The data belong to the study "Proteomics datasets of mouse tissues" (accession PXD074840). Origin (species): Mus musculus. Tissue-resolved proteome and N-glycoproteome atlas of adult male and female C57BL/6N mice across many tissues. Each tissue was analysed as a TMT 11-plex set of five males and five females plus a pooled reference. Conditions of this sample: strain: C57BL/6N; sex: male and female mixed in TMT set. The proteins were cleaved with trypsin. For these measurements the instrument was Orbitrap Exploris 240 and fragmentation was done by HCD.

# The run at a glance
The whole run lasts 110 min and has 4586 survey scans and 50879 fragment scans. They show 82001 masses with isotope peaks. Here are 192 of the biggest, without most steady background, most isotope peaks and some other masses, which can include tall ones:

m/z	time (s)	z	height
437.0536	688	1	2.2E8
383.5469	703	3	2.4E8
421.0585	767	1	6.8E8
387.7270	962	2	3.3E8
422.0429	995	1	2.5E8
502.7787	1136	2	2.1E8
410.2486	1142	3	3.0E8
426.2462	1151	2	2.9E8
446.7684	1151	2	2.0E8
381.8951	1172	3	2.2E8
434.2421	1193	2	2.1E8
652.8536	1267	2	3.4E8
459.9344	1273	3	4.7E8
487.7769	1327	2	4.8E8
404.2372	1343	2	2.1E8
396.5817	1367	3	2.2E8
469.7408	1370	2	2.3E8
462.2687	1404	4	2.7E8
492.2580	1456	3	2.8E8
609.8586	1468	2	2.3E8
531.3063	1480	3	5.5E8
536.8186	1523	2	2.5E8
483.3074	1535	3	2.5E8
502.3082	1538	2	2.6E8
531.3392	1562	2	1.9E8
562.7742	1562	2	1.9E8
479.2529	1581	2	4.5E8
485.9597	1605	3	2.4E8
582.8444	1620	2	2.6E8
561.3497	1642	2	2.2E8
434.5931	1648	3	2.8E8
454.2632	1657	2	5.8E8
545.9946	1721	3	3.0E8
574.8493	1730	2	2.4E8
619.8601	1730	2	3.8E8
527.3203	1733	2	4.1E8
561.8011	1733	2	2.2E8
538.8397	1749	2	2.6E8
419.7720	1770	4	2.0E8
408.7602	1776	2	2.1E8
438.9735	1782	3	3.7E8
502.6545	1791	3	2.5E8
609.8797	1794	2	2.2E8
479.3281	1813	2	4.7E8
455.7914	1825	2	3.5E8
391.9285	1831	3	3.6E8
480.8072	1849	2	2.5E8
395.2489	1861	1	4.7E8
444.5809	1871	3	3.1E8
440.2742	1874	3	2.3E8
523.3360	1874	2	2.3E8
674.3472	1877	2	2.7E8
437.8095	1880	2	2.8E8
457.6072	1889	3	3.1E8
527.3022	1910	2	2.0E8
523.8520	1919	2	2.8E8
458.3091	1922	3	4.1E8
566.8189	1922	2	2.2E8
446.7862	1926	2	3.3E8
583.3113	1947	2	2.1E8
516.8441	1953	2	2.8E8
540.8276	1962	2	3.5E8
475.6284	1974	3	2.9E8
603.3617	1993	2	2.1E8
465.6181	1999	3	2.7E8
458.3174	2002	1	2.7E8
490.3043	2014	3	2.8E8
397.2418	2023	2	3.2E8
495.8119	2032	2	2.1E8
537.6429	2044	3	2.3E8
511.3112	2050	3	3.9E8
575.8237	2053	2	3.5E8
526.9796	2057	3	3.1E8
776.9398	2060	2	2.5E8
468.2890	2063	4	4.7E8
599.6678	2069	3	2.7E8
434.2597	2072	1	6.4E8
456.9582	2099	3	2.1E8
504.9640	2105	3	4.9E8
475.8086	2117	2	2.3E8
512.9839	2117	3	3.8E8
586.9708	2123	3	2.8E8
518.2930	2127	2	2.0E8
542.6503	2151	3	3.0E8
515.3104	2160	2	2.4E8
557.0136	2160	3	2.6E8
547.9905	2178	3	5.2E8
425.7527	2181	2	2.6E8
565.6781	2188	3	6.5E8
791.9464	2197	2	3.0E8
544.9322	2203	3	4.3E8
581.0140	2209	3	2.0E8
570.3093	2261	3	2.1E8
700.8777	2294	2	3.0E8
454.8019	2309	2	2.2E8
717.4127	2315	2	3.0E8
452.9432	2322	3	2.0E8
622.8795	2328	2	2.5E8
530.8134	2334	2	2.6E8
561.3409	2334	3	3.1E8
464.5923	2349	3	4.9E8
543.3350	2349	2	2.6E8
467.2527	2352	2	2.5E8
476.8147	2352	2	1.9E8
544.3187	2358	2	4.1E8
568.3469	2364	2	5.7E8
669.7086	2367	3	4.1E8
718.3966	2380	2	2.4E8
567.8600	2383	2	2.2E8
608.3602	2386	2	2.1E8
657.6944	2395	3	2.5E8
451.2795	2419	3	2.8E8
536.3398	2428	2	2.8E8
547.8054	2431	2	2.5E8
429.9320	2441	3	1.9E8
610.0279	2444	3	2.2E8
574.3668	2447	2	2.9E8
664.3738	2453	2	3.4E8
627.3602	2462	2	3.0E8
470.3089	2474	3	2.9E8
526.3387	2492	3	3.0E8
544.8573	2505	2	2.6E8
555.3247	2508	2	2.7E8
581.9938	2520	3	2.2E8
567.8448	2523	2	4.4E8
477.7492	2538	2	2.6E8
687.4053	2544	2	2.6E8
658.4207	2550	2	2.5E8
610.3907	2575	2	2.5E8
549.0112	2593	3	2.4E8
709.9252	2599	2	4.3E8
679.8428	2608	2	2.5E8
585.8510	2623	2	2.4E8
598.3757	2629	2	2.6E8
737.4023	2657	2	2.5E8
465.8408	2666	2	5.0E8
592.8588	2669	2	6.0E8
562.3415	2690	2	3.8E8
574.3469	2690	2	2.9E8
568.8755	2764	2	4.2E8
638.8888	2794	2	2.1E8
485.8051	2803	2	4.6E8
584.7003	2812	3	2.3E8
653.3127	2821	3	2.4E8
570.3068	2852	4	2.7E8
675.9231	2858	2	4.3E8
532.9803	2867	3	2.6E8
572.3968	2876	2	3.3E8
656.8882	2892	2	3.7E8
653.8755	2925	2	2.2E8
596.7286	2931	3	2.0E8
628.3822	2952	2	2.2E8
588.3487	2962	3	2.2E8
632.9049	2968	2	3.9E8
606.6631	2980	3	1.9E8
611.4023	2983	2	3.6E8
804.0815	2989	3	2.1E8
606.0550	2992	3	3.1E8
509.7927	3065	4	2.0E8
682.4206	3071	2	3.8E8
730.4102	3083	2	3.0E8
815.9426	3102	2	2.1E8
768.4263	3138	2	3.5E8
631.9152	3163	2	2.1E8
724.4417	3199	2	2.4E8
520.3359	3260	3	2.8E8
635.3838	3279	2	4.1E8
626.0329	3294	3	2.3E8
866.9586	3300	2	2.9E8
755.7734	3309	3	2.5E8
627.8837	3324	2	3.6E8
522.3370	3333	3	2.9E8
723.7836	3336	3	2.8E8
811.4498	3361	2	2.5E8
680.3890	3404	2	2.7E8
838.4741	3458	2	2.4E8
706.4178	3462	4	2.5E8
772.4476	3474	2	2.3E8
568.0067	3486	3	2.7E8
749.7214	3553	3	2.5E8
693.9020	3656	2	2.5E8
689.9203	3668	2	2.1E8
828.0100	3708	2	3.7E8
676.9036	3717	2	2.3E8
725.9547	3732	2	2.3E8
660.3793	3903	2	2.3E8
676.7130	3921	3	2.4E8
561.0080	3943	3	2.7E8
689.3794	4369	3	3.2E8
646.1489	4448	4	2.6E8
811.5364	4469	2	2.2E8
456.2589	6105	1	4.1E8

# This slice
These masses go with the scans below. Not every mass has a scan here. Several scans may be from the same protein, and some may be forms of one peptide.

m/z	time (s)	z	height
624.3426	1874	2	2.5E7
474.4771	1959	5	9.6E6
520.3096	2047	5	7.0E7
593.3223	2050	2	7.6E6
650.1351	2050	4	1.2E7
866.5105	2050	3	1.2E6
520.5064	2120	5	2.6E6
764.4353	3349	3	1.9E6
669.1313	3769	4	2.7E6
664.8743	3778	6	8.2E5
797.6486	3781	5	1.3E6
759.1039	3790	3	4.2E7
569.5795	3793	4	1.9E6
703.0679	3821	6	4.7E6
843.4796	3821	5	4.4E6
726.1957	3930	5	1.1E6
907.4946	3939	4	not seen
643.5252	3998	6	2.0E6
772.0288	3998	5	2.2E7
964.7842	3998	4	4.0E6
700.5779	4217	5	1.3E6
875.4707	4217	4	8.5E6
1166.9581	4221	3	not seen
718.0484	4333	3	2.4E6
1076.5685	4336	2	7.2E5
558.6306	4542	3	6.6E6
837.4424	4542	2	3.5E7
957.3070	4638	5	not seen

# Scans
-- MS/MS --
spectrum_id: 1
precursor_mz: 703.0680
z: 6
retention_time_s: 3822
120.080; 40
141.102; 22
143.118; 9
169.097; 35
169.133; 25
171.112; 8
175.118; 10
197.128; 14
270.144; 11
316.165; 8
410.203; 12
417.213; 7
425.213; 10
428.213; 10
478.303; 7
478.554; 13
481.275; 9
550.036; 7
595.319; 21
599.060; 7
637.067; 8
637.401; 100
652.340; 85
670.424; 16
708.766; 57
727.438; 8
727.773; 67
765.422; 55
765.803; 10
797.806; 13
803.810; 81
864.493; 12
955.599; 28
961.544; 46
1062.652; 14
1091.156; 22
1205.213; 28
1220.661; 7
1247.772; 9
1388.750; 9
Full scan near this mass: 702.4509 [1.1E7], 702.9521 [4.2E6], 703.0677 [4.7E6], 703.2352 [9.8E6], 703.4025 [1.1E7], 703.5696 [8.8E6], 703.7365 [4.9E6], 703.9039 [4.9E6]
Annotated peaks: y1 +R (175.12) | y3 +SY (425.21) | y5 +GL (595.32) | y6 +G (652.34) | y7 +L (765.42) | y8 +V (864.49) | y9 +P (961.54) | y9^2 (481.28) | y12 +TGT (1220.66) | y14 +PA (1388.75) | b8^3 (550.04) | b9^3 +F (599.06) | b10^2 +D (955.60) | b10^3 (637.40) | b11^3 +V (670.42) | b12^2 +D (1062.65) | b12^3 (708.77) | b13^2 +G (1091.16) | b13^3 (727.77) | b15^2 +LD (1205.21) | b15^3 (803.81) | int PA-28 (141.10) | int GL-28 (143.12) | int PA (169.10) | int PV-28 (169.13) | int GL (171.11) | int PV (197.13) | int TPA (270.14) | int PAF (316.17) | int PAFT (417.21) | int PATGT (428.21) | immonium F (120.08)
Likeliest peptide: [TMT6plex]-K[TMT6plex]K[TMT6plex]RPIHLSFDVDGLDPAFTPATGTPVLGGLSYR
How sure: 0.99
Protein: Arginase-1 (Arg1, Q61176)

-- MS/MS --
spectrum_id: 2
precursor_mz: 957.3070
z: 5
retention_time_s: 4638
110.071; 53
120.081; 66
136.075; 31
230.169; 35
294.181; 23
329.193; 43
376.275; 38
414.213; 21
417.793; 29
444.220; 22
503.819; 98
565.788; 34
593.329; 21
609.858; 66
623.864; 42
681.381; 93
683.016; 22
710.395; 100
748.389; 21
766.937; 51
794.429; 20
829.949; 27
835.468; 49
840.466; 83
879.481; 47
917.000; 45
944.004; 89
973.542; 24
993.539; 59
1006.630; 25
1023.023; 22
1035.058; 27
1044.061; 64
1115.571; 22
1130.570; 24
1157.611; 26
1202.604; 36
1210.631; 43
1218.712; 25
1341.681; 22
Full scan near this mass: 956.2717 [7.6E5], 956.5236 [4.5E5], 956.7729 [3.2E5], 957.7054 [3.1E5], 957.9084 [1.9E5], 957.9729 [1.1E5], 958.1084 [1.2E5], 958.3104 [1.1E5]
Annotated peaks: y1 +K[TMT6plex] (376.28) | y3^2 +K[TMT6plex]T (417.79) | y5 +GD (1006.63) | y5^2 (503.82) | b9^2 (681.38) | b11^2 +PE (794.43) | b12^2 +A (829.95) | b13^2 +V (879.48) | b14^2 +E (944.00) | b15^2 +V (993.54) | b16^2 +T (1044.06) | b19^2 +FAD (1210.63) | b21^2 +FD (1341.68) | b16-18^2 (1035.06) | int LYH (414.21) | immonium H (110.07) | immonium F (120.08) | immonium Y (136.08) | intact tag (230.17)
Likeliest peptide: [TMT6plex]-FENAAAGNK[TMT6plex]PEAVEVTFADFDGVLYHISNPNGDK[TMT6plex]TK[TMT6plex]
How sure: 0.90
Protein: Actin-related protein 2/3 complex subunit 2 (Arpc2, Q9CVB6)

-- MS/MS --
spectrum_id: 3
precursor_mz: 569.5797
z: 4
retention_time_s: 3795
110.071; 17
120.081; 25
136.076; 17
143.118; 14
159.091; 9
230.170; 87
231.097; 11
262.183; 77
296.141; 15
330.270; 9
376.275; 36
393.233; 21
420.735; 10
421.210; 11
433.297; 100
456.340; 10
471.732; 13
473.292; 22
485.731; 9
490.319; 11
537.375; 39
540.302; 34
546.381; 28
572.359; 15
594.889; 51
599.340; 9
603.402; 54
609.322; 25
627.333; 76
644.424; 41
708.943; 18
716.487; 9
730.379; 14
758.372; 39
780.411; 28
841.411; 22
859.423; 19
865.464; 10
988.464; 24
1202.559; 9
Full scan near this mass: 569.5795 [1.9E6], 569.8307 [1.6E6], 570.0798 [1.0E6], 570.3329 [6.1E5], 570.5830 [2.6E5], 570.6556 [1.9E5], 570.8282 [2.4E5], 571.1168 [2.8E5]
Annotated peaks: y1 +K[TMT6plex] (376.28) | y2 +G (433.30) | y3 +I (546.38) | y4 +G (603.40) | y5 +L (716.49) | y6^2 +K[TMT6plex] (537.38) | y7^2 +D (594.89) | y8^2 +V (644.42) | y9^2 +E (708.94) | b1 +[TMT6plex]-Y (393.23) | b2 +F (540.30) | b3 +S (627.33) | b4 +M (758.37) | b5 +T (859.42) | b6 +E (988.46) | b8 +VD (1202.56) | b9^2 +K[TMT6plex] (780.41) | b11^2 +LG (865.46) | b3-18 (609.32) | b5-18 (841.41) | a3 (599.34) | a4 (730.38) | int TE (231.10) | int DK[TMT6plex] (473.29) | int VDK[TMT6plex] (572.36) | immonium F (120.08) | immonium Y (136.08) | intact tag (230.17)
Likeliest peptide: [TMT6plex]-YFSMTEVDK[TMT6plex]LGIGK[TMT6plex]
How sure: 0.99
Protein: Arginase-1 (Arg1, Q61176)

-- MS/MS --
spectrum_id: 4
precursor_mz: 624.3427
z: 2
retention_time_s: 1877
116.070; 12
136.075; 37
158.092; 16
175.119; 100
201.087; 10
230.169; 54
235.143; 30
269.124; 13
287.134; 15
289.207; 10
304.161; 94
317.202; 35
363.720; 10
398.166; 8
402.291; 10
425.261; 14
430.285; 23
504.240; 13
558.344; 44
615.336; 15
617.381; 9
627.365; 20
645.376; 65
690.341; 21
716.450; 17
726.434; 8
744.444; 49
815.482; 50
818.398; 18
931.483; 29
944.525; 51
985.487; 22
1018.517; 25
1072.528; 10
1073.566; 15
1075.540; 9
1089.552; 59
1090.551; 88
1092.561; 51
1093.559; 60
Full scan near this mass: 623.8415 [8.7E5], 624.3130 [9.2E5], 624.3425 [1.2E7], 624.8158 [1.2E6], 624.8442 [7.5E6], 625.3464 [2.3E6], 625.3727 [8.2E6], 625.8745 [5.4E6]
Annotated peaks: y1 +R (175.12) | y2 +E (304.16) | y4 +AE (504.24) | y6 +SV (690.34) | y7 +Q (818.40) | y8 +L (931.48) | b1 +[TMT6plex]-S (317.20) | b2 +L (430.29) | b3 +Q (558.34) | b4 +S (645.38) | b5 +V (744.44) | b6 +A (815.48) | b7 +E (944.53) | b8 +E (1073.57) | y1-17 (158.09) | y2-17 (287.13) | b4-18 (627.37) | b5-18 (726.43) | a1 (289.21) | a2 (402.29) | a4 (617.38) | a5 (716.45) | p-18^2 (615.34) | int AE (201.09) | intact tag (230.17)
Likeliest peptide: [TMT6plex]-SLQSVAEER
How sure: 0.99
Protein: Large ribosomal subunit protein eL15 (Rpl15, Q9CZM2)

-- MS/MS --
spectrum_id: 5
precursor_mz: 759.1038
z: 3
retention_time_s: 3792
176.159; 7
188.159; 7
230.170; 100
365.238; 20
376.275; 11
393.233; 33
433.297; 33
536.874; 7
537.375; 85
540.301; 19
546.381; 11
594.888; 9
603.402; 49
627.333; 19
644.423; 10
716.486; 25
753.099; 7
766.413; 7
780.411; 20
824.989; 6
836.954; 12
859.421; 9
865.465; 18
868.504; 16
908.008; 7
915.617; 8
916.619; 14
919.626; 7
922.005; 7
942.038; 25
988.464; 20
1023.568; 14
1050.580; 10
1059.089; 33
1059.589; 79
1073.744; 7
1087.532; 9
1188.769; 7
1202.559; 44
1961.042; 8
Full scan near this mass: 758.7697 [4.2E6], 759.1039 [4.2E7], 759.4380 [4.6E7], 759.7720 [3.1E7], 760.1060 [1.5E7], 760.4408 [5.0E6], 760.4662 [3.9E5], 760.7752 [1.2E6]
Same neutral mass as scan 3, in a different charge state and at about the same time. Shared peaks include that scan's y1, y2, y3, y4, y5, y6^2, y7^2 and y8^2.
Annotated peaks: y1 +K[TMT6plex] (376.28) | y2 +G (433.30) | y3 +I (546.38) | y4 +G (603.40) | y5 +L (716.49) | y6 +K[TMT6plex] (1073.74) | y6^2 (537.38) | y7 +D (1188.77) | y7^2 (594.89) | y8^2 +V (644.42) | y11^2 +MTE (824.99) | y12^2 +S (868.50) | y13^2 +F (942.04) | b1 +[TMT6plex]-Y (393.23) | b2 +F (540.30) | b3 +S (627.33) | b5 +MT (859.42) | b6 +E (988.46) | b7 +V (1087.53) | b8 +D (1202.56) | b9^2 +K[TMT6plex] (780.41) | b10^2 +L (836.95) | b11^2 +G (865.47) | b12^2 +I (922.01) | a1 (365.24) | p-18^3 (753.10) | intact tag (230.17)
Likeliest peptide: [TMT6plex]-YFSMTEVDK[TMT6plex]LGIGK[TMT6plex]
How sure: 0.99
Protein: Arginase-1 (Arg1, Q61176)

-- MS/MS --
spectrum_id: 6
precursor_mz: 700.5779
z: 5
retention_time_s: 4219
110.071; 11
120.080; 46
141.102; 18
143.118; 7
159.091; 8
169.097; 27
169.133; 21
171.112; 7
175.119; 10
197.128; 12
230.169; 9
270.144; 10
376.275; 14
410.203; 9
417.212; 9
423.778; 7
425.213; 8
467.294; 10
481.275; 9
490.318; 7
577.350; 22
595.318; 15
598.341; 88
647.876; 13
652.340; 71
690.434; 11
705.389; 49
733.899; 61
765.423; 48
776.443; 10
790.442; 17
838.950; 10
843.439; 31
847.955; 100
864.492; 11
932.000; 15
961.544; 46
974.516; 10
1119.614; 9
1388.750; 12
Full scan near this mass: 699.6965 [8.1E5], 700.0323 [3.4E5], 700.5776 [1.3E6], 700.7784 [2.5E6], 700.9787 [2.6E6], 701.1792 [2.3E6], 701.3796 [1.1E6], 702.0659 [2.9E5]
Against scan 1, this peptide measures about 714.51 Da lighter. The peaks in common include scan 1's y3, y5, y6, y7, y8, y9, y9^2 and y14. Moved by the same mass, divided by the ion's charge: scan 1's b10^2 to 598.34 (b8^2 here), b12^2 to 705.39 (b10^2 here), b13^2 to 733.90 (b11^2 here), b15^2 to 847.96 (b13^2 here).
Annotated peaks: y1 +R (175.12) | y3 +SY (425.21) | y5 +GL (595.32) | y6 +G (652.34) | y7 +L (765.42) | y8 +V (864.49) | y9 +P (961.54) | y9^2 (481.28) | y11 +GT (1119.61) | y14 +PAT (1388.75) | b5^2 (423.78) | b6^2 +S (467.29) | b8^2 +FD (598.34) | b9^2 +V (647.88) | b10^2 +D (705.39) | b11^2 +G (733.90) | b12^2 +L (790.44) | b13^2 +D (847.96) | b15^2 +PA (932.00) | b13-18^2 (838.95) | int PA-28 (141.10) | int GL-28 (143.12) | int PA (169.10) | int PV-28 (169.13) | int GL (171.11) | int PV (197.13) | int TPA (270.14) | int PAFT (417.21) | immonium H (110.07) | immonium F (120.08) | intact tag (230.17)
Likeliest peptide: [TMT6plex]-RPIHLSFDVDGLDPAFTPATGTPVLGGLSYR
How sure: 0.99
Protein: Arginase-1 (Arg1, Q61176)

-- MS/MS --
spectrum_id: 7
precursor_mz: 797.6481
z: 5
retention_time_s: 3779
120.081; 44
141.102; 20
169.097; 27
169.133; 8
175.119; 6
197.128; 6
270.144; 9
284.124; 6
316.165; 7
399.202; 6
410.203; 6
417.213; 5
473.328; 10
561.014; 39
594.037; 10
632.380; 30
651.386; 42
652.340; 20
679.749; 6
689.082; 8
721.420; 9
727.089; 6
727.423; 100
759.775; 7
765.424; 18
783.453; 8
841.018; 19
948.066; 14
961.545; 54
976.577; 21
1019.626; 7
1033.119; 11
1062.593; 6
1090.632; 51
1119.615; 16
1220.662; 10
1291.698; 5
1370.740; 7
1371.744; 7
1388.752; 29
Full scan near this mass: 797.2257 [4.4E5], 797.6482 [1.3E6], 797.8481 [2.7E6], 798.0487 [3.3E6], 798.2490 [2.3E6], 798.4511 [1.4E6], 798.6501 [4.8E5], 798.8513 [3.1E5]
Compared with scan 1, this peptide measures about 229.16 Da lighter. Shared peaks include that scan's y1, y6, y7, y9, y12 and y14. Shifted by that mass, divided by the ion's charge: that scan's b10^2 to 841.02, b10^3 to 561.01, b11^3 to 594.04, b12^2 to 948.07, b12^3 to 632.38.
Annotated peaks: y1 +R (175.12) | y6 (652.34) | y7 +L (765.42) | y9 +PV (961.55) | y10 +T (1062.59) | y11 +G (1119.62) | y12 +T (1220.66) | y13 +A (1291.70) | y14 +P (1388.75) | b10^2 (841.02) | b10^3 (561.01) | b11^3 +V (594.04) | b12^2 +D (948.07) | b12^3 (632.38) | b13^2 +G (976.58) | b13^3 (651.39) | b14^2 +L (1033.12) | b14^3 (689.08) | b15^2 +D (1090.63) | b15^3 (727.42) | b16^3 +P (759.78) | b17^3 +A (783.45) | y14-18 (1370.74) | int PA-28 (141.10) | int PA (169.10) | int PV-28 (169.13) | int PV (197.13) | int TPA (270.14) | int DPA (284.12) | int PAF (316.17) | int PAFT (417.21) | immonium F (120.08) | y14-18 M+1 (1371.74)
Likeliest peptide: [TMT6plex]-KK[TMT6plex]RPIHLSFDVDGLDPAFTPATGTPVLGGLSYR
How sure: 0.95
Protein: Arginase-1 (Arg1, Q61176)

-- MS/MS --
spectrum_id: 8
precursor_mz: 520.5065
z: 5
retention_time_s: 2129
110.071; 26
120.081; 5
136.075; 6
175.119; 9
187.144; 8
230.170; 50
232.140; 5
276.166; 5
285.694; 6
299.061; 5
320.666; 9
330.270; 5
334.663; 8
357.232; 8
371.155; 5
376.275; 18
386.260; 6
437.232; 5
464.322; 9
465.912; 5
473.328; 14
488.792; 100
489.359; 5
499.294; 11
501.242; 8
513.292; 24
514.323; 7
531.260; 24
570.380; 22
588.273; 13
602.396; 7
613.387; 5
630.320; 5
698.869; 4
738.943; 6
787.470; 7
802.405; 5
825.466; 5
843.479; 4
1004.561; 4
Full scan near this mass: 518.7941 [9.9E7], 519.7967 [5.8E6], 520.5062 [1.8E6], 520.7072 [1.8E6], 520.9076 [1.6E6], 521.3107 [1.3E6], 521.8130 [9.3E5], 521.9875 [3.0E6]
Annotated peaks: y1 +K[TMT6plex] (376.28) | y2 +P (473.33) | y3 +P (570.38) | y3^2 (285.69) | y4^2 +K[TMT6plex] (464.32) | y6^2 +YL (602.40) | y9^2 +GTD (738.94) | y10^2 +P (787.47) | b3 +[TMT6plex]-EGN[Deamidated] (531.26) | b4^2 +H (334.66) | b5^2 +K[TMT6plex] (513.29) | b9^3 (465.91) | int PGTD (371.16) | int K[TMT6plex]PGT (613.39) | immonium H (110.07) | immonium Y (136.08) | intact tag (230.17)
Likeliest peptide: [TMT6plex]-EGN[Deamidated]HK[TMT6plex]PGTDYLK[TMT6plex]PPK[TMT6plex]
How sure: 0.95
Protein: Arginase-1 (Arg1, Q61176)

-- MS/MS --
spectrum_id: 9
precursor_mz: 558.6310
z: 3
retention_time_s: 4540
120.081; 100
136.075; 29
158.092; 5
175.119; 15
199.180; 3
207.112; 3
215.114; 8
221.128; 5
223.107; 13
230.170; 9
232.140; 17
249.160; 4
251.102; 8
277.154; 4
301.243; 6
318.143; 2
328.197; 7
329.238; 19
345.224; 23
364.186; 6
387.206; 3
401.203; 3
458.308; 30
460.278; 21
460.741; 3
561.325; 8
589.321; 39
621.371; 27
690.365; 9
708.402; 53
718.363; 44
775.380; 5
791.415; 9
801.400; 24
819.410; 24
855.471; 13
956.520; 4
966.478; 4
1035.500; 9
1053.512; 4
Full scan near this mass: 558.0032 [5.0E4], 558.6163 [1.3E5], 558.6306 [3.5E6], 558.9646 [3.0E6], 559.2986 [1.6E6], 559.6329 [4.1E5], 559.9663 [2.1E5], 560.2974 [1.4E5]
Annotated peaks: y1 +R (175.12) | y2 +G (232.14) | y3 +L (345.22) | y4 +L (458.31) | y5 +Y (621.37) | y6 +S (708.40) | y7 +F (855.47) | y8 +T (956.52) | b1 +[TMT6plex]-V (329.24) | b2 +M (460.28) | b3 +E (589.32) | b4 +E (718.36) | b5 +T (819.41) | b6 +F (966.48) | b7 +S (1053.51) | y1-17 (158.09) | y2-17 (215.11) | y3-17 (328.20) | b5-18 (801.40) | b7-18 (1035.50) | a1 (301.24) | a3 (561.33) | a4 (690.37) | a5 (791.42) | int SY-28 (223.11) | int YL-28 (249.16) | int SY (251.10) | int YL (277.15) | int SYL (364.19) | immonium F (120.08) | immonium Y (136.08) | intact tag (230.17)
Likeliest peptide: [TMT6plex]-VMEETFSYLLGR
How sure: 0.99
Protein: Arginase-1 (Arg1, Q61176)

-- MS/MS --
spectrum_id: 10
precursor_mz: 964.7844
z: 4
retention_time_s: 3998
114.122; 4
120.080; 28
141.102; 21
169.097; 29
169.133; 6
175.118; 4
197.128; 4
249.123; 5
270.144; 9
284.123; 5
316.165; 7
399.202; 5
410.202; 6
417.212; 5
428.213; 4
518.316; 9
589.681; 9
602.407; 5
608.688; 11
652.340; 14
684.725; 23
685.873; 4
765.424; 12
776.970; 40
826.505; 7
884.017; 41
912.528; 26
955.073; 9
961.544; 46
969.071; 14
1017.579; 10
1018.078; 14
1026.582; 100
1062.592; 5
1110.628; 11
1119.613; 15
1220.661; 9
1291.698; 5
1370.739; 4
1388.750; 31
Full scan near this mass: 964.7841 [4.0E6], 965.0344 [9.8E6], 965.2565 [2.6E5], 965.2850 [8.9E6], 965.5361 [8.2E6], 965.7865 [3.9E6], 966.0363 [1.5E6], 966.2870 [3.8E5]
Against scan 7, the neutral mass is about 128.10 Da lighter. The peaks in common include that scan's y6, y7, y9, y10, y11, y12, y13 and y14. Moved by the same mass, divided by the ion's charge: scan 7's b10^2 to 776.97 (b9^2 here), b10^3 to 518.32 (b9^3 here), b12^2 to 884.02 (b11^2 here), b12^3 to 589.68 (b11^3 here), b13^2 to 912.53 (b12^2 here).
Annotated peaks: y1 +R (175.12) | y6 (652.34) | y7 +L (765.42) | y9 +PV (961.54) | y10 +T (1062.59) | y11 +G (1119.61) | y12 +T (1220.66) | y13 +A (1291.70) | y14 +P (1388.75) | b6^2 (602.41) | b9^2 +SFD (776.97) | b9^3 (518.32) | b10^2 +V (826.51) | b11^2 +D (884.02) | b11^3 (589.68) | b12^2 +G (912.53) | b12^3 (608.69) | b13^2 +L (969.07) | b14^2 +D (1026.58) | b14^3 (684.73) | b16^2 +PA (1110.63) | y14-18 (1370.74) | y14-18^2 (685.87) | b14-18^2 (1017.58) | b14-17^2 (1018.08) | int PA-28 (141.10) | int PA (169.10) | int PV-28 (169.13) | int PV (197.13) | int FT (249.12) | int TPA (270.14) | int DPA (284.12) | int PAF (316.17) | int PAFT (417.21) | int PATGT (428.21) | immonium F (120.08)
Likeliest peptide: [TMT6plex]-K[TMT6plex]RPIHLSFDVDGLDPAFTPATGTPVLGGLSYR
How sure: 0.99
Protein: Arginase-1 (Arg1, Q61176)

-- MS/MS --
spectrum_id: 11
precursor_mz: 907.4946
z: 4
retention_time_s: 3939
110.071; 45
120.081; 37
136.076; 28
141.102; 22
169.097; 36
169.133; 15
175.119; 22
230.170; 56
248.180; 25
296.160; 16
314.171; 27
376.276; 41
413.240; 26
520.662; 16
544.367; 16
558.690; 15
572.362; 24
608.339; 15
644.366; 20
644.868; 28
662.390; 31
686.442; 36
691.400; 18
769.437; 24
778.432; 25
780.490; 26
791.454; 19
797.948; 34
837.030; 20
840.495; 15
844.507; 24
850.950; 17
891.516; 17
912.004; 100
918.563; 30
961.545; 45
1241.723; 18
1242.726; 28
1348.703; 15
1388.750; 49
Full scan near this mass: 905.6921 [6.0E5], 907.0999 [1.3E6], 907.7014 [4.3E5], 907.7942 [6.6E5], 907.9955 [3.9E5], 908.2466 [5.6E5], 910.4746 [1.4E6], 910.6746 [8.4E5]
Relative to scan 10, the neutral mass is about 229.16 Da lighter. The peaks in common include that scan's y1, y9 and y14. Moved by the same mass, divided by the ion's charge: that scan's b9^2 to 662.39, b11^2 to 769.44, b12^2 to 797.95, b14^2 to 912.00, b14^3 to 608.34.
Annotated peaks: y1 +R (175.12) | y9 (961.55) | y14 (1388.75) | b9^2 (662.39) | b11^2 +VD (769.44) | b12^2 +G (797.95) | b14^2 +LD (912.00) | b14^3 (608.34) | immonium H (110.07) | immonium F (120.08) | immonium Y (136.08) | intact tag (230.17)
Likeliest peptide: [TMT6plex]-KRPIHLSFDVDGLDPAFTPATGTPVLGGLSYR
How sure: 0.60
Protein: Arginase-1 (Arg1, Q61176), if the peptide is right

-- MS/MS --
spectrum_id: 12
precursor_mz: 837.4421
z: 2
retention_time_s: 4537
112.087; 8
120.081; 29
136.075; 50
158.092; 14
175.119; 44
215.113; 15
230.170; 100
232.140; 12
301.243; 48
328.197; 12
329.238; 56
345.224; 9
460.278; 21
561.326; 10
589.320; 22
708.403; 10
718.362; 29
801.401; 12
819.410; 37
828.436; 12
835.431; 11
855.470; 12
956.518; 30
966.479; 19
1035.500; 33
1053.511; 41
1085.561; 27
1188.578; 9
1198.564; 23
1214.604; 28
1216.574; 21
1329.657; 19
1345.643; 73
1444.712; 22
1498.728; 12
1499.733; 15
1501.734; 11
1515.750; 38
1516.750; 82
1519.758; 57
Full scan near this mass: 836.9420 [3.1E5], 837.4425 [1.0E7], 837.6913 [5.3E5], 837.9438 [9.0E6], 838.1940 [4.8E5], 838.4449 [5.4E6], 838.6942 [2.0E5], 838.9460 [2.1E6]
The same neutral mass as scan 9, in a different charge state and at about the same time. Shared peaks include that scan's b6, b7, y1, y2, y3, y6, y7 and y8.
Annotated peaks: y1 +R (175.12) | y2 +G (232.14) | y3 +L (345.22) | y6 +SYL (708.40) | y7 +F (855.47) | y8 +T (956.52) | y9 +E (1085.56) | y10 +E (1214.60) | y11 +M (1345.64) | b1 +[TMT6plex]-V (329.24) | b2 +M (460.28) | b3 +E (589.32) | b4 +E (718.36) | b5 +T (819.41) | b6 +F (966.48) | b7 +S (1053.51) | b8 +Y (1216.57) | b9 +L (1329.66) | y1-17 (158.09) | y2-17 (215.11) | y3-17 (328.20) | b5-18 (801.40) | b7-18 (1035.50) | b8-18 (1198.56) | a1 (301.24) | a3 (561.33) | a8 (1188.58) | p-18^2 (828.44) | immonium R-17 (112.09) | immonium F (120.08) | immonium Y (136.08) | intact tag (230.17)
Likeliest peptide: [TMT6plex]-VMEETFSYLLGR
How sure: 0.99
Protein: Arginase-1 (Arg1, Q61176)

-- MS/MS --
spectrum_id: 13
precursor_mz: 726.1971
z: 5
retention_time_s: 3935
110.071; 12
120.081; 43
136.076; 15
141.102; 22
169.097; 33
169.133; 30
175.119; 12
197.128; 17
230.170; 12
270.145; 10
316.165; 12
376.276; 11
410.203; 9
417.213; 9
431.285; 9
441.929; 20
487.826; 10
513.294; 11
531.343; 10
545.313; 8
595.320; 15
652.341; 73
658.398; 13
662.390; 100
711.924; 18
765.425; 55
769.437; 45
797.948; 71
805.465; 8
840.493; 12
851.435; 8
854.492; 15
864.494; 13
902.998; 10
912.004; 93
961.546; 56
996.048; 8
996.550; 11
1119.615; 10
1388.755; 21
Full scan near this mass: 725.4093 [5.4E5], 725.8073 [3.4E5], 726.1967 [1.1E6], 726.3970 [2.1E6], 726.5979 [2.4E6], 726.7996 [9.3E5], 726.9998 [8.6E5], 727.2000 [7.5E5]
Against scan 10, the neutral mass is about 229.16 Da lighter. Recurring here: scan 10's y1, y6, y7, y9, y11 and y14. Moved by the same mass, divided by the ion's charge: that scan's b6^2 to 487.83, b9^2 to 662.39, b9^3 to 441.93, b10^2 to 711.92, b11^2 to 769.44.
Annotated peaks: y1 +R (175.12) | y5 (595.32) | y6 +G (652.34) | y7 +L (765.43) | y8 +V (864.49) | y9 +P (961.55) | y11 +GT (1119.62) | y14 +PAT (1388.76) | b5^2 (431.29) | b6^2 +L (487.83) | b7^2 +S (531.34) | b9^2 +FD (662.39) | b9^3 (441.93) | b10^2 +V (711.92) | b11^2 +D (769.44) | b11^3 (513.29) | b12^2 +G (797.95) | b13^2 +L (854.49) | b14^2 +D (912.00) | b16^2 +PA (996.05) | int PA-28 (141.10) | int PA (169.10) | int PV-28 (169.13) | int PV (197.13) | int TPA (270.15) | int PAF (316.17) | int PAFT (417.21) | immonium H (110.07) | immonium F (120.08) | immonium Y (136.08) | intact tag (230.17) | b16^2 M+1 (996.55)
Likeliest peptide: [TMT6plex]-KRPIHLSFDVDGLDPAFTPATGTPVLGGLSYR
How sure: 0.95
Protein: Arginase-1 (Arg1, Q61176)

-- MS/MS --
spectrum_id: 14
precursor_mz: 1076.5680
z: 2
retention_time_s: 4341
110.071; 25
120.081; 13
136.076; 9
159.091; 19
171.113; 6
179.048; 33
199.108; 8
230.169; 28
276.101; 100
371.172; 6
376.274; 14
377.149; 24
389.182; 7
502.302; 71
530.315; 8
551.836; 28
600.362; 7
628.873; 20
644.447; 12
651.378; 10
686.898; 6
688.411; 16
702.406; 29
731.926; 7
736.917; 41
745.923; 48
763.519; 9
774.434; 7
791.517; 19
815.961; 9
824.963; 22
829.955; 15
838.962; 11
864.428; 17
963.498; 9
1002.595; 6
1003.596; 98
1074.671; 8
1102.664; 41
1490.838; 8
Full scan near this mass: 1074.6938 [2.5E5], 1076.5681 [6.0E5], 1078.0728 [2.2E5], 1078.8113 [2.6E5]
Annotated peaks: y1 +C[Carbamidomethyl] (179.05) | y2 +P (276.10) | y3 +T (377.15) | b2 +[TMT6plex]-GK[TMT6plex] (644.45) | b3 +F (791.52) | b5 +PD (1003.60) | b6 +V (1102.66) | b7^2 +P (600.36) | b8^2 +G (628.87) | b9^2 +F (702.41) | b10 +S (1490.84) | b10^2 (745.92) | b11^2 +W (838.96) | b10-18^2 (736.92) | b11-18^2 (829.96) | a3 (763.52) | a6 (1074.67) | int TP-28 (171.11) | int TP (199.11) | int PGFS (389.18) | immonium F (120.08) | immonium W (159.09) | intact tag (230.17)
Likeliest peptide: [TMT6plex]-GK[TMT6plex]FPDVPGFSWVTPC[Carbamidomethyl]
How sure: 0.99
Protein: Arginase-1 (Arg1, Q61176)

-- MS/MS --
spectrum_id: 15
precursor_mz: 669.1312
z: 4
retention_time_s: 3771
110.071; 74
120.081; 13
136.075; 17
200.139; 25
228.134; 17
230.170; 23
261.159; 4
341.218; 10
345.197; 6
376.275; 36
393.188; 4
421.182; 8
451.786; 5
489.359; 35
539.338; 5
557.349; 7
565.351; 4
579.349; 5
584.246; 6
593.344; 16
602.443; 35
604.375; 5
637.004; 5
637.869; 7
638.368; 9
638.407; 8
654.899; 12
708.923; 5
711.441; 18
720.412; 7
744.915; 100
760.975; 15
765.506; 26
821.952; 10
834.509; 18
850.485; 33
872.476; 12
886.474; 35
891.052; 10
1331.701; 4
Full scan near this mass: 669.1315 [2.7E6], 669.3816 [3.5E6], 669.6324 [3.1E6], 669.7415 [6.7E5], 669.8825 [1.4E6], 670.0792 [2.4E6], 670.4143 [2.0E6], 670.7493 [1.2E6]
Annotated peaks: y1 +K[TMT6plex] (376.28) | y2 +I (489.36) | y3 +I (602.44) | y4 +Y (765.51) | y5^2 +H (451.79) | y8^2 +PGE (593.34) | b1 +[TMT6plex]-D (345.20) | b3 +IV (557.35) | b4 +Y (720.41) | b9^2 (637.87) | b11^2 +VD (744.92) | b13^2 +PG (821.95) | b14^2 +E (886.47) | b15^3 +H (637.00) | b3-18 (539.34) | int PGEH (421.18) | int PGEHY (584.25) | immonium H (110.07) | immonium Y (136.08) | intact tag (230.17) | b9^2 M+1 (638.37)
Likeliest peptide: [TMT6plex]-DIVYIGLRDVDPGEHYIIK[TMT6plex]
How sure: 0.99
Protein: Arginase-1 (Arg1, Q61176)

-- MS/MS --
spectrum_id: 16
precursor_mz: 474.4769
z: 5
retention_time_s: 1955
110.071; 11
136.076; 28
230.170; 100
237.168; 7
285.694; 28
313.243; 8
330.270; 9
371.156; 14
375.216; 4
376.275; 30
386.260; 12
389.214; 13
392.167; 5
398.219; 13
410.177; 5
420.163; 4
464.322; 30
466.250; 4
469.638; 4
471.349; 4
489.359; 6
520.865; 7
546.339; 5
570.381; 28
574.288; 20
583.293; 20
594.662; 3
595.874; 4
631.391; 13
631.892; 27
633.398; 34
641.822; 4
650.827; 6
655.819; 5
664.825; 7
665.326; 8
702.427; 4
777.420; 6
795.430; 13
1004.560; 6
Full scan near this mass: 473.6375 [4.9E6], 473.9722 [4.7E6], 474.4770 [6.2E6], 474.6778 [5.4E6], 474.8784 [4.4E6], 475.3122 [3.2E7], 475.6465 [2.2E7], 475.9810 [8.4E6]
Relative to scan 8, the neutral mass is about 230.15 Da lighter. The peaks in common include scan 8's y1, y3, y3^2 and y4^2. Moved by the same mass, divided by the ion's charge: that scan's b5^2 to 398.22.
Annotated peaks: y1 +K[TMT6plex] (376.28) | y2^2 +P (237.17) | y3 +P (570.38) | y3^2 (285.69) | y4^2 +K[TMT6plex] (464.32) | y5^2 +L (520.87) | b5 (795.43) | b5^2 (398.22) | b9^2 (583.29) | b10^2 +Y (664.83) | b4-18 (420.16) | b5-18 (777.42) | b5-18^2 (389.21) | b7-18^2 (466.25) | b9-18^2 (574.29) | b10-18^2 (655.82) | int PGTD (371.16) | int LK[TMT6plex] (471.35) | immonium H (110.07) | immonium Y (136.08) | intact tag (230.17) | b10^2 M+1 (665.33)
Likeliest peptide: EGNHK[TMT6plex]PGTDYLK[TMT6plex]PPK[TMT6plex]
How sure: 0.99
Protein: Arginase-1 (Arg1, Q61176)

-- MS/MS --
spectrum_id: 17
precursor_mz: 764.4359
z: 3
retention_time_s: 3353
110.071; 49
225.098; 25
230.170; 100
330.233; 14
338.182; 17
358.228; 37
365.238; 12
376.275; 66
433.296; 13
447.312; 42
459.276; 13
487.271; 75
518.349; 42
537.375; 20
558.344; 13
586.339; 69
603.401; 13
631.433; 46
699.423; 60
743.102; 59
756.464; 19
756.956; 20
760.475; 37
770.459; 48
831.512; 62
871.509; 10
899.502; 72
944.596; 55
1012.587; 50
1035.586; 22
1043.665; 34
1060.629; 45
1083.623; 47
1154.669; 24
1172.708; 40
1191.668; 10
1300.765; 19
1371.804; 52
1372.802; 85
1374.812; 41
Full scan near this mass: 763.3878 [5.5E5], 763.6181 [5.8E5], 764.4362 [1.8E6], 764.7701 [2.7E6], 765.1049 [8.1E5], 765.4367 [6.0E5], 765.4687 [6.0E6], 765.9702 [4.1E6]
Against scan 3, this peptide measures about 16.00 Da heavier. Shared peaks include that scan's y1, y2, y4 and y6^2.
Annotated peaks: y1 +K[TMT6plex] (376.28) | y2 +G (433.30) | y4 +GI (603.40) | y6^2 +K[TMT6plex]L (537.38) | a1 (365.24) | p-64^3 (743.10) | intact tag (230.17)
Likeliest peptide: [TMT6plex]-YFSM[Oxidation]TEVDK[TMT6plex]LGIGK[TMT6plex]
How sure: 0.90
Protein: Arginase-1 (Arg1, Q61176)

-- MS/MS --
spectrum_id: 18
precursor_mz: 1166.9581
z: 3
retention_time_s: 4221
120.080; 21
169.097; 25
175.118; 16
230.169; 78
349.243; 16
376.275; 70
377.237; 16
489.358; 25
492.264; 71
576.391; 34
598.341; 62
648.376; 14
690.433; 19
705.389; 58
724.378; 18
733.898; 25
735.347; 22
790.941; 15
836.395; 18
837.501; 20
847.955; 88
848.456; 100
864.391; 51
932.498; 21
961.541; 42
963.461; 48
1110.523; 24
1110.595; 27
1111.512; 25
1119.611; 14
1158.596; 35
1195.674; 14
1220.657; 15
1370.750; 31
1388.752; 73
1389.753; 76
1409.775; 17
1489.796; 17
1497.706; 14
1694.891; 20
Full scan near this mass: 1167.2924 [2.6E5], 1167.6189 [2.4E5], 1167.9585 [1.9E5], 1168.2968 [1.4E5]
Same neutral mass as scan 6, in a different charge state and at about the same time. Recurring here: scan 6's b8^2, b10^2, b11^2, b13^2, y1, y9, y11 and y14.
Annotated peaks: y1 +R (175.12) | y9 (961.54) | y11 +GT (1119.61) | y12 +T (1220.66) | y14 +PA (1388.75) | y15 +T (1489.80) | b8 (1195.67) | b8^2 (598.34) | b10 +VD (1409.78) | b10^2 (705.39) | b11^2 +G (733.90) | b13 +LD (1694.89) | b13^2 (847.96) | y14-18 (1370.75) | immonium F (120.08) | intact tag (230.17) | b13^2 M+1 (848.46) | y14 M+1 (1389.75)
Likeliest peptide: [TMT6plex]-RPIHLSFDVDGLDPAFTPATGTPVLGGLSYR
How sure: 0.90
Protein: Arginase-1 (Arg1, Q61176)

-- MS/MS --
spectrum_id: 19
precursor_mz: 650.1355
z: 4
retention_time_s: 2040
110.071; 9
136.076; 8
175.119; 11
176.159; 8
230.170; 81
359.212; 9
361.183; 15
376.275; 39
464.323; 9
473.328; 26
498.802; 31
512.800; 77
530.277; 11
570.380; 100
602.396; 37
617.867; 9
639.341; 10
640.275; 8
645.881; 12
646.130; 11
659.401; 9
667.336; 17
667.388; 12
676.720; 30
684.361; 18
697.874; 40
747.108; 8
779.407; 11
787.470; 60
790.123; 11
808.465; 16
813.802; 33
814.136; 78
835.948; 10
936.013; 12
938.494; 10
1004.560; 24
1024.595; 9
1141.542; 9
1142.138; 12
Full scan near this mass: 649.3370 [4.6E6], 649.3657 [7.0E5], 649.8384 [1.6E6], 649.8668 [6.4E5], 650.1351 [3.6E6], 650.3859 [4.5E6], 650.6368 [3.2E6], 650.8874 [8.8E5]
Against scan 16, the neutral mass is about 229.16 Da heavier. Shared peaks include scan 16's y1, y3 and y4^2. Moved by the same mass, divided by the ion's charge: scan 16's b5 to 1024.60, b5^2 to 512.80, b9^2 to 697.87, b10^2 to 779.41.
Annotated peaks: y1 +K[TMT6plex] (376.28) | y2 +P (473.33) | y3 +P (570.38) | y4^2 +K[TMT6plex] (464.32) | y6^2 +YL (602.40) | y10^2 (787.47) | y14^3 (747.11) | b1 +[TMT6plex]-E (359.21) | b3 +GN (530.28) | b4 +H (667.34) | b5 +K[TMT6plex] (1024.60) | b5^2 (512.80) | b9^2 (697.87) | b10^2 +Y (779.41) | b11^2 +L (835.95) | b12^3 +K[TMT6plex] (676.72) | a4 (639.34) | p-17^4 (645.88) | immonium H (110.07) | immonium Y (136.08) | intact tag (230.17) | p-17^4 M+1 (646.13)
Likeliest peptide: [TMT6plex]-EGNHK[TMT6plex]PGTDYLK[TMT6plex]PPK[TMT6plex]
How sure: 0.99
Protein: Arginase-1 (Arg1, Q61176)

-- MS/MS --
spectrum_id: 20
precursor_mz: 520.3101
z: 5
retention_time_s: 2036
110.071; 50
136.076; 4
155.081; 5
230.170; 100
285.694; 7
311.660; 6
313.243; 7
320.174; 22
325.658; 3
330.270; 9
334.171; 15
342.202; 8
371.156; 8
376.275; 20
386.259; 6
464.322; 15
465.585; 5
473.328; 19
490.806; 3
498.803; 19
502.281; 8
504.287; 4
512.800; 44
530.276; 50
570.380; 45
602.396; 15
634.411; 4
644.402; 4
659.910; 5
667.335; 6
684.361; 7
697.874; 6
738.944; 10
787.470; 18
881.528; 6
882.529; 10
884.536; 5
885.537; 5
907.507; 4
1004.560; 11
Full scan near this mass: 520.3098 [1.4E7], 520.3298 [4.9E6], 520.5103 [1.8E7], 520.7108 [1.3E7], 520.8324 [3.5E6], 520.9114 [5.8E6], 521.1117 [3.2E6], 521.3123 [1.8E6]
Same neutral mass as scan 19, at another charge and at about the same time. Shared peaks include that scan's b5^2, b9^2, y1, y2, y3, y4^2, y6^2 and y10^2.
Annotated peaks: y1 +K[TMT6plex] (376.28) | y2 +P (473.33) | y3 +P (570.38) | y3^2 (285.69) | y4^2 +K[TMT6plex] (464.32) | y6^2 +YL (602.40) | y7^2 +D (659.91) | y9^2 +GT (738.94) | y10^2 +P (787.47) | y11^3 +K[TMT6plex] (644.40) | b3 +[TMT6plex]-EGN (530.28) | b4 +H (667.34) | b4^2 (334.17) | b5^2 +K[TMT6plex] (512.80) | b5^3 (342.20) | b9^2 (697.87) | b9^3 (465.59) | b4-17^2 (325.66) | b5-17^2 (504.29) | a3 (502.28) | int PG (155.08) | int PGTD (371.16) | int YLK[TMT6plex] (634.41) | immonium H (110.07) | immonium Y (136.08) | intact tag (230.17)
Likeliest peptide: [TMT6plex]-EGNHK[TMT6plex]PGTDYLK[TMT6plex]PPK[TMT6plex]
How sure: 0.99
Protein: Arginase-1 (Arg1, Q61176)

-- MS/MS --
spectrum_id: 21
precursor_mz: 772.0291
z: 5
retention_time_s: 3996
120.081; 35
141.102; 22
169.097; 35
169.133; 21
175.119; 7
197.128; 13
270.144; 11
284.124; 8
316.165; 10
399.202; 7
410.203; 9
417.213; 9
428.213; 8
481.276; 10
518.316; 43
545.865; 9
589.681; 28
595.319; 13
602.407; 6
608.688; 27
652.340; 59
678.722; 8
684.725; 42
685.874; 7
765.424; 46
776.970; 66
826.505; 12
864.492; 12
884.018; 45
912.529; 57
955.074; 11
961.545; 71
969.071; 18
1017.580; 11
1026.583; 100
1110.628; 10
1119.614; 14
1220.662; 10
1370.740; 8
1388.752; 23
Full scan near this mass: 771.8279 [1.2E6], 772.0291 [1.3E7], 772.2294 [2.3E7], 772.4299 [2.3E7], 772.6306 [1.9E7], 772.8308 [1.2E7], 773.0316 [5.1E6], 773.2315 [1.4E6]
The same neutral mass as scan 10, in a different charge state and at about the same time. The peaks in common include scan 10's b16^2, y1, y6, y7, y9, y11, y12 and y14.
Annotated peaks: y1 +R (175.12) | y5 (595.32) | y6 +G (652.34) | y7 +L (765.42) | y8 +V (864.49) | y9 +P (961.55) | y9^2 (481.28) | y11 +GT (1119.61) | y12 +T (1220.66) | y14 +PA (1388.75) | b5^2 (545.87) | b6^2 +L (602.41) | b9^2 +SFD (776.97) | b9^3 (518.32) | b10^2 +V (826.51) | b11^2 +D (884.02) | b11^3 (589.68) | b12^2 +G (912.53) | b12^3 (608.69) | b13^2 +L (969.07) | b14^2 +D (1026.58) | b14^3 (684.73) | b16^2 +PA (1110.63) | y14-18 (1370.74) | y14-18^2 (685.87) | b14-18^2 (1017.58) | int PA-28 (141.10) | int PA (169.10) | int PV-28 (169.13) | int PV (197.13) | int TPA (270.14) | int DPA (284.12) | int PAF (316.17) | int PAFT (417.21) | int PATGT (428.21) | immonium F (120.08)
Likeliest peptide: [TMT6plex]-K[TMT6plex]RPIHLSFDVDGLDPAFTPATGTPVLGGLSYR
How sure: 0.99
Protein: Arginase-1 (Arg1, Q61176)

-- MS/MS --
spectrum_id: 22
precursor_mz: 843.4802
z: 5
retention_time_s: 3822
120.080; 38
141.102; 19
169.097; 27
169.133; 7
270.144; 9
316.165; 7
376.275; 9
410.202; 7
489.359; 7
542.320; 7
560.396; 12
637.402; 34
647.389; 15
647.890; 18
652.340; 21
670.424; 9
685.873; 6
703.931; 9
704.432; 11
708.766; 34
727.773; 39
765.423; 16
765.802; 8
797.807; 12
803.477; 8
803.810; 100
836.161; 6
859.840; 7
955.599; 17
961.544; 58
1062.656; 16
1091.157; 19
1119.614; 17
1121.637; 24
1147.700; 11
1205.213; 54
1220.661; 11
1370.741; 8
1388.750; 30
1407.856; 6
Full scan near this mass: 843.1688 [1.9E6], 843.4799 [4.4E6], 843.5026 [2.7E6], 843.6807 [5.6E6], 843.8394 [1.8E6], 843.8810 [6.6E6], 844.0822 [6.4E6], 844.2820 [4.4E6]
Same neutral mass as scan 1, in a different charge state and at about the same time. Shared peaks include that scan's b13^3, b15^2, b15^3, y6, y7, y9, y12 and y14.
Annotated peaks: y6 (652.34) | y7 +L (765.42) | y9 +PV (961.54) | y11 +GT (1119.61) | y12 +T (1220.66) | y14 +PA (1388.75) | b10^2 (955.60) | b10^3 (637.40) | b11^3 +V (670.42) | b12^2 +D (1062.66) | b12^3 (708.77) | b13^2 +G (1091.16) | b13^3 (727.77) | b14^2 +L (1147.70) | b15^2 +D (1205.21) | b15^3 (803.81) | b16^3 +P (836.16) | b17^3 +A (859.84) | y14-18 (1370.74) | y14-18^2 (685.87) | int PA-28 (141.10) | int PA (169.10) | int TPA (270.14) | int PAF (316.17) | immonium F (120.08)
Likeliest peptide: [TMT6plex]-K[TMT6plex]K[TMT6plex]RPIHLSFDVDGLDPAFTPATGTPVLGGLSYR
How sure: 0.90
Protein: Arginase-1 (Arg1, Q61176)

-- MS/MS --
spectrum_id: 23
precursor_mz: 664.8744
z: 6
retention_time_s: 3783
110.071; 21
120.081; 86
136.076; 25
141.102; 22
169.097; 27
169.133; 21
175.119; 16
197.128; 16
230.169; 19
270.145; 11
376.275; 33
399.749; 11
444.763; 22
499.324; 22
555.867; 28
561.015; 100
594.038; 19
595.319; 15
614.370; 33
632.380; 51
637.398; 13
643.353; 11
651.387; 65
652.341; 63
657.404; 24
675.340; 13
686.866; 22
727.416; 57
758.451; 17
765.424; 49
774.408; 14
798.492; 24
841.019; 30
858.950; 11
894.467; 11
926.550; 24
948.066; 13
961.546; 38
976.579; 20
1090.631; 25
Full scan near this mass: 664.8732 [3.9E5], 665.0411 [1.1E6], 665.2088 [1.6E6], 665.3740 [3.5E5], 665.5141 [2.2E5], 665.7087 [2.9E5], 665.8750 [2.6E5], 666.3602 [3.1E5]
The same neutral mass as scan 7, at another charge and at about the same time. Recurring here: that scan's b12^3, b13^2, b13^3, b15^2, y1, y6, y7 and y9.
Annotated peaks: y1 +R (175.12) | y5 (595.32) | y6 +G (652.34) | y7 +L (765.42) | y9 +PV (961.55) | b10^2 (841.02) | b10^3 (561.02) | b11^3 +V (594.04) | b12^2 +D (948.07) | b12^3 (632.38) | b13^2 +G (976.58) | b13^3 (651.39) | b15^2 +LD (1090.63) | y18-17^2 (894.47) | int PA-28 (141.10) | int PA (169.10) | int PV-28 (169.13) | int PV (197.13) | int TPA (270.15) | immonium H (110.07) | immonium F (120.08) | immonium Y (136.08) | intact tag (230.17)
Likeliest peptide: [TMT6plex]-KK[TMT6plex]RPIHLSFDVDGLDPAFTPATGTPVLGGLSYR
How sure: 0.85
Protein: Arginase-1 (Arg1, Q61176)

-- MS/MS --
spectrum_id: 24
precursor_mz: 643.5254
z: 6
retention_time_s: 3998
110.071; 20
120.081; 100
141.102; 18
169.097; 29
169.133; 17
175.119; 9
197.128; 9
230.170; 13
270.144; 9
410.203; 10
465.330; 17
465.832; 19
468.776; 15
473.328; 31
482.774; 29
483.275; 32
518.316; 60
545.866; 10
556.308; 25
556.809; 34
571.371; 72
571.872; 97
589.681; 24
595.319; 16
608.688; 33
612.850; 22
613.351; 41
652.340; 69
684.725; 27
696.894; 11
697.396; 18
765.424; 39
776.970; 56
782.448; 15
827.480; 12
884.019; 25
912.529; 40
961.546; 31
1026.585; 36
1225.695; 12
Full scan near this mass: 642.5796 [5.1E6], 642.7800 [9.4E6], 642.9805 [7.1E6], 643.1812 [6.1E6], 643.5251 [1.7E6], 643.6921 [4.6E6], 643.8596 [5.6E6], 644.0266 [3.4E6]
Same neutral mass as scan 10, at another charge and at about the same time. Recurring here: scan 10's b12^2, b12^3, b14^2, b14^3, y1, y6, y7 and y9.
Annotated peaks: y1 +R (175.12) | y5 (595.32) | y6 +G (652.34) | y7 +L (765.42) | y9 +PV (961.55) | b5^2 (545.87) | b9^2 (776.97) | b9^3 (518.32) | b11^2 +VD (884.02) | b11^3 (589.68) | b12^2 +G (912.53) | b12^3 (608.69) | b14^2 +LD (1026.59) | b14^3 (684.73) | int PA-28 (141.10) | int PA (169.10) | int PV-28 (169.13) | int PV (197.13) | int TPA (270.14) | immonium H (110.07) | immonium F (120.08) | intact tag (230.17)
Likeliest peptide: [TMT6plex]-K[TMT6plex]RPIHLSFDVDGLDPAFTPATGTPVLGGLSYR
How sure: 0.90
Protein: Arginase-1 (Arg1, Q61176)

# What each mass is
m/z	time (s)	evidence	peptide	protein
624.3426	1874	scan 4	[TMT6plex]-SLQSVAEER	Rpl15
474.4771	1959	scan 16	EGNHK[TMT6plex]PGTDYLK[TMT6plex]PPK[TMT6plex]	Arg1
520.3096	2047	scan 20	[TMT6plex]-EGNHK[TMT6plex]PGTDYLK[TMT6plex]PPK[TMT6plex]	Arg1
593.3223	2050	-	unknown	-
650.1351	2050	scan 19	[TMT6plex]-EGNHK[TMT6plex]PGTDYLK[TMT6plex]PPK[TMT6plex]	Arg1
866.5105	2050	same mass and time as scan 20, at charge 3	[TMT6plex]-EGNHK[TMT6plex]PGTDYLK[TMT6plex]PPK[TMT6plex]	Arg1
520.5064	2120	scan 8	[TMT6plex]-EGN[Deamidated]HK[TMT6plex]PGTDYLK[TMT6plex]PPK[TMT6plex]	Arg1
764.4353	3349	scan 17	[TMT6plex]-YFSM[Oxidation]TEVDK[TMT6plex]LGIGK[TMT6plex]	Arg1
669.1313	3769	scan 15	[TMT6plex]-DIVYIGLRDVDPGEHYIIK[TMT6plex]	Arg1
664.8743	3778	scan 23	[TMT6plex]-KK[TMT6plex]RPIHLSFDVDGLDPAFTPATGTPVLGGLSYR	Arg1
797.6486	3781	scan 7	[TMT6plex]-KK[TMT6plex]RPIHLSFDVDGLDPAFTPATGTPVLGGLSYR	Arg1
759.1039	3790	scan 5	[TMT6plex]-YFSMTEVDK[TMT6plex]LGIGK[TMT6plex]	Arg1
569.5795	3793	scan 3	[TMT6plex]-YFSMTEVDK[TMT6plex]LGIGK[TMT6plex]	Arg1
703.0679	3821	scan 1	[TMT6plex]-K[TMT6plex]K[TMT6plex]RPIHLSFDVDGLDPAFTPATGTPVLGGLSYR	Arg1
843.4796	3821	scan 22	[TMT6plex]-K[TMT6plex]K[TMT6plex]RPIHLSFDVDGLDPAFTPATGTPVLGGLSYR	Arg1
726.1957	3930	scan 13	[TMT6plex]-KRPIHLSFDVDGLDPAFTPATGTPVLGGLSYR	Arg1
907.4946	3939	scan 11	[TMT6plex]-KRPIHLSFDVDGLDPAFTPATGTPVLGGLSYR (uncertain)	Arg1, if the peptide is right
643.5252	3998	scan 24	[TMT6plex]-K[TMT6plex]RPIHLSFDVDGLDPAFTPATGTPVLGGLSYR	Arg1
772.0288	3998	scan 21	[TMT6plex]-K[TMT6plex]RPIHLSFDVDGLDPAFTPATGTPVLGGLSYR	Arg1
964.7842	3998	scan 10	[TMT6plex]-K[TMT6plex]RPIHLSFDVDGLDPAFTPATGTPVLGGLSYR	Arg1
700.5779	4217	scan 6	[TMT6plex]-RPIHLSFDVDGLDPAFTPATGTPVLGGLSYR	Arg1
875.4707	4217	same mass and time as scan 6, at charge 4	[TMT6plex]-RPIHLSFDVDGLDPAFTPATGTPVLGGLSYR	Arg1
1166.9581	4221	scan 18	[TMT6plex]-RPIHLSFDVDGLDPAFTPATGTPVLGGLSYR	Arg1
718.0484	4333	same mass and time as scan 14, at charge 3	[TMT6plex]-GK[TMT6plex]FPDVPGFSWVTPC[Carbamidomethyl]	Arg1
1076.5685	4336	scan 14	[TMT6plex]-GK[TMT6plex]FPDVPGFSWVTPC[Carbamidomethyl]	Arg1
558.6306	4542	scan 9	[TMT6plex]-VMEETFSYLLGR	Arg1
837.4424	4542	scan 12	[TMT6plex]-VMEETFSYLLGR	Arg1
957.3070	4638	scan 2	[TMT6plex]-FENAAAGNK[TMT6plex]PEAVEVTFADFDGVLYHISNPNGDK[TMT6plex]TK[TMT6plex]	Arpc2

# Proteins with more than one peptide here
- Scans 1, 3, 5, 6, 7, 8, 9, 10, 12, 13, 14, 15, 16, 17, 18, 19, 20, 21, 22, 23 and 24: 8 peptides of Arginase-1 (Arg1, Q61176). These scans cover residues 154-168, 173-191, 197-255 and 309-323 of its 323 residues. Scan 11 may belong here too.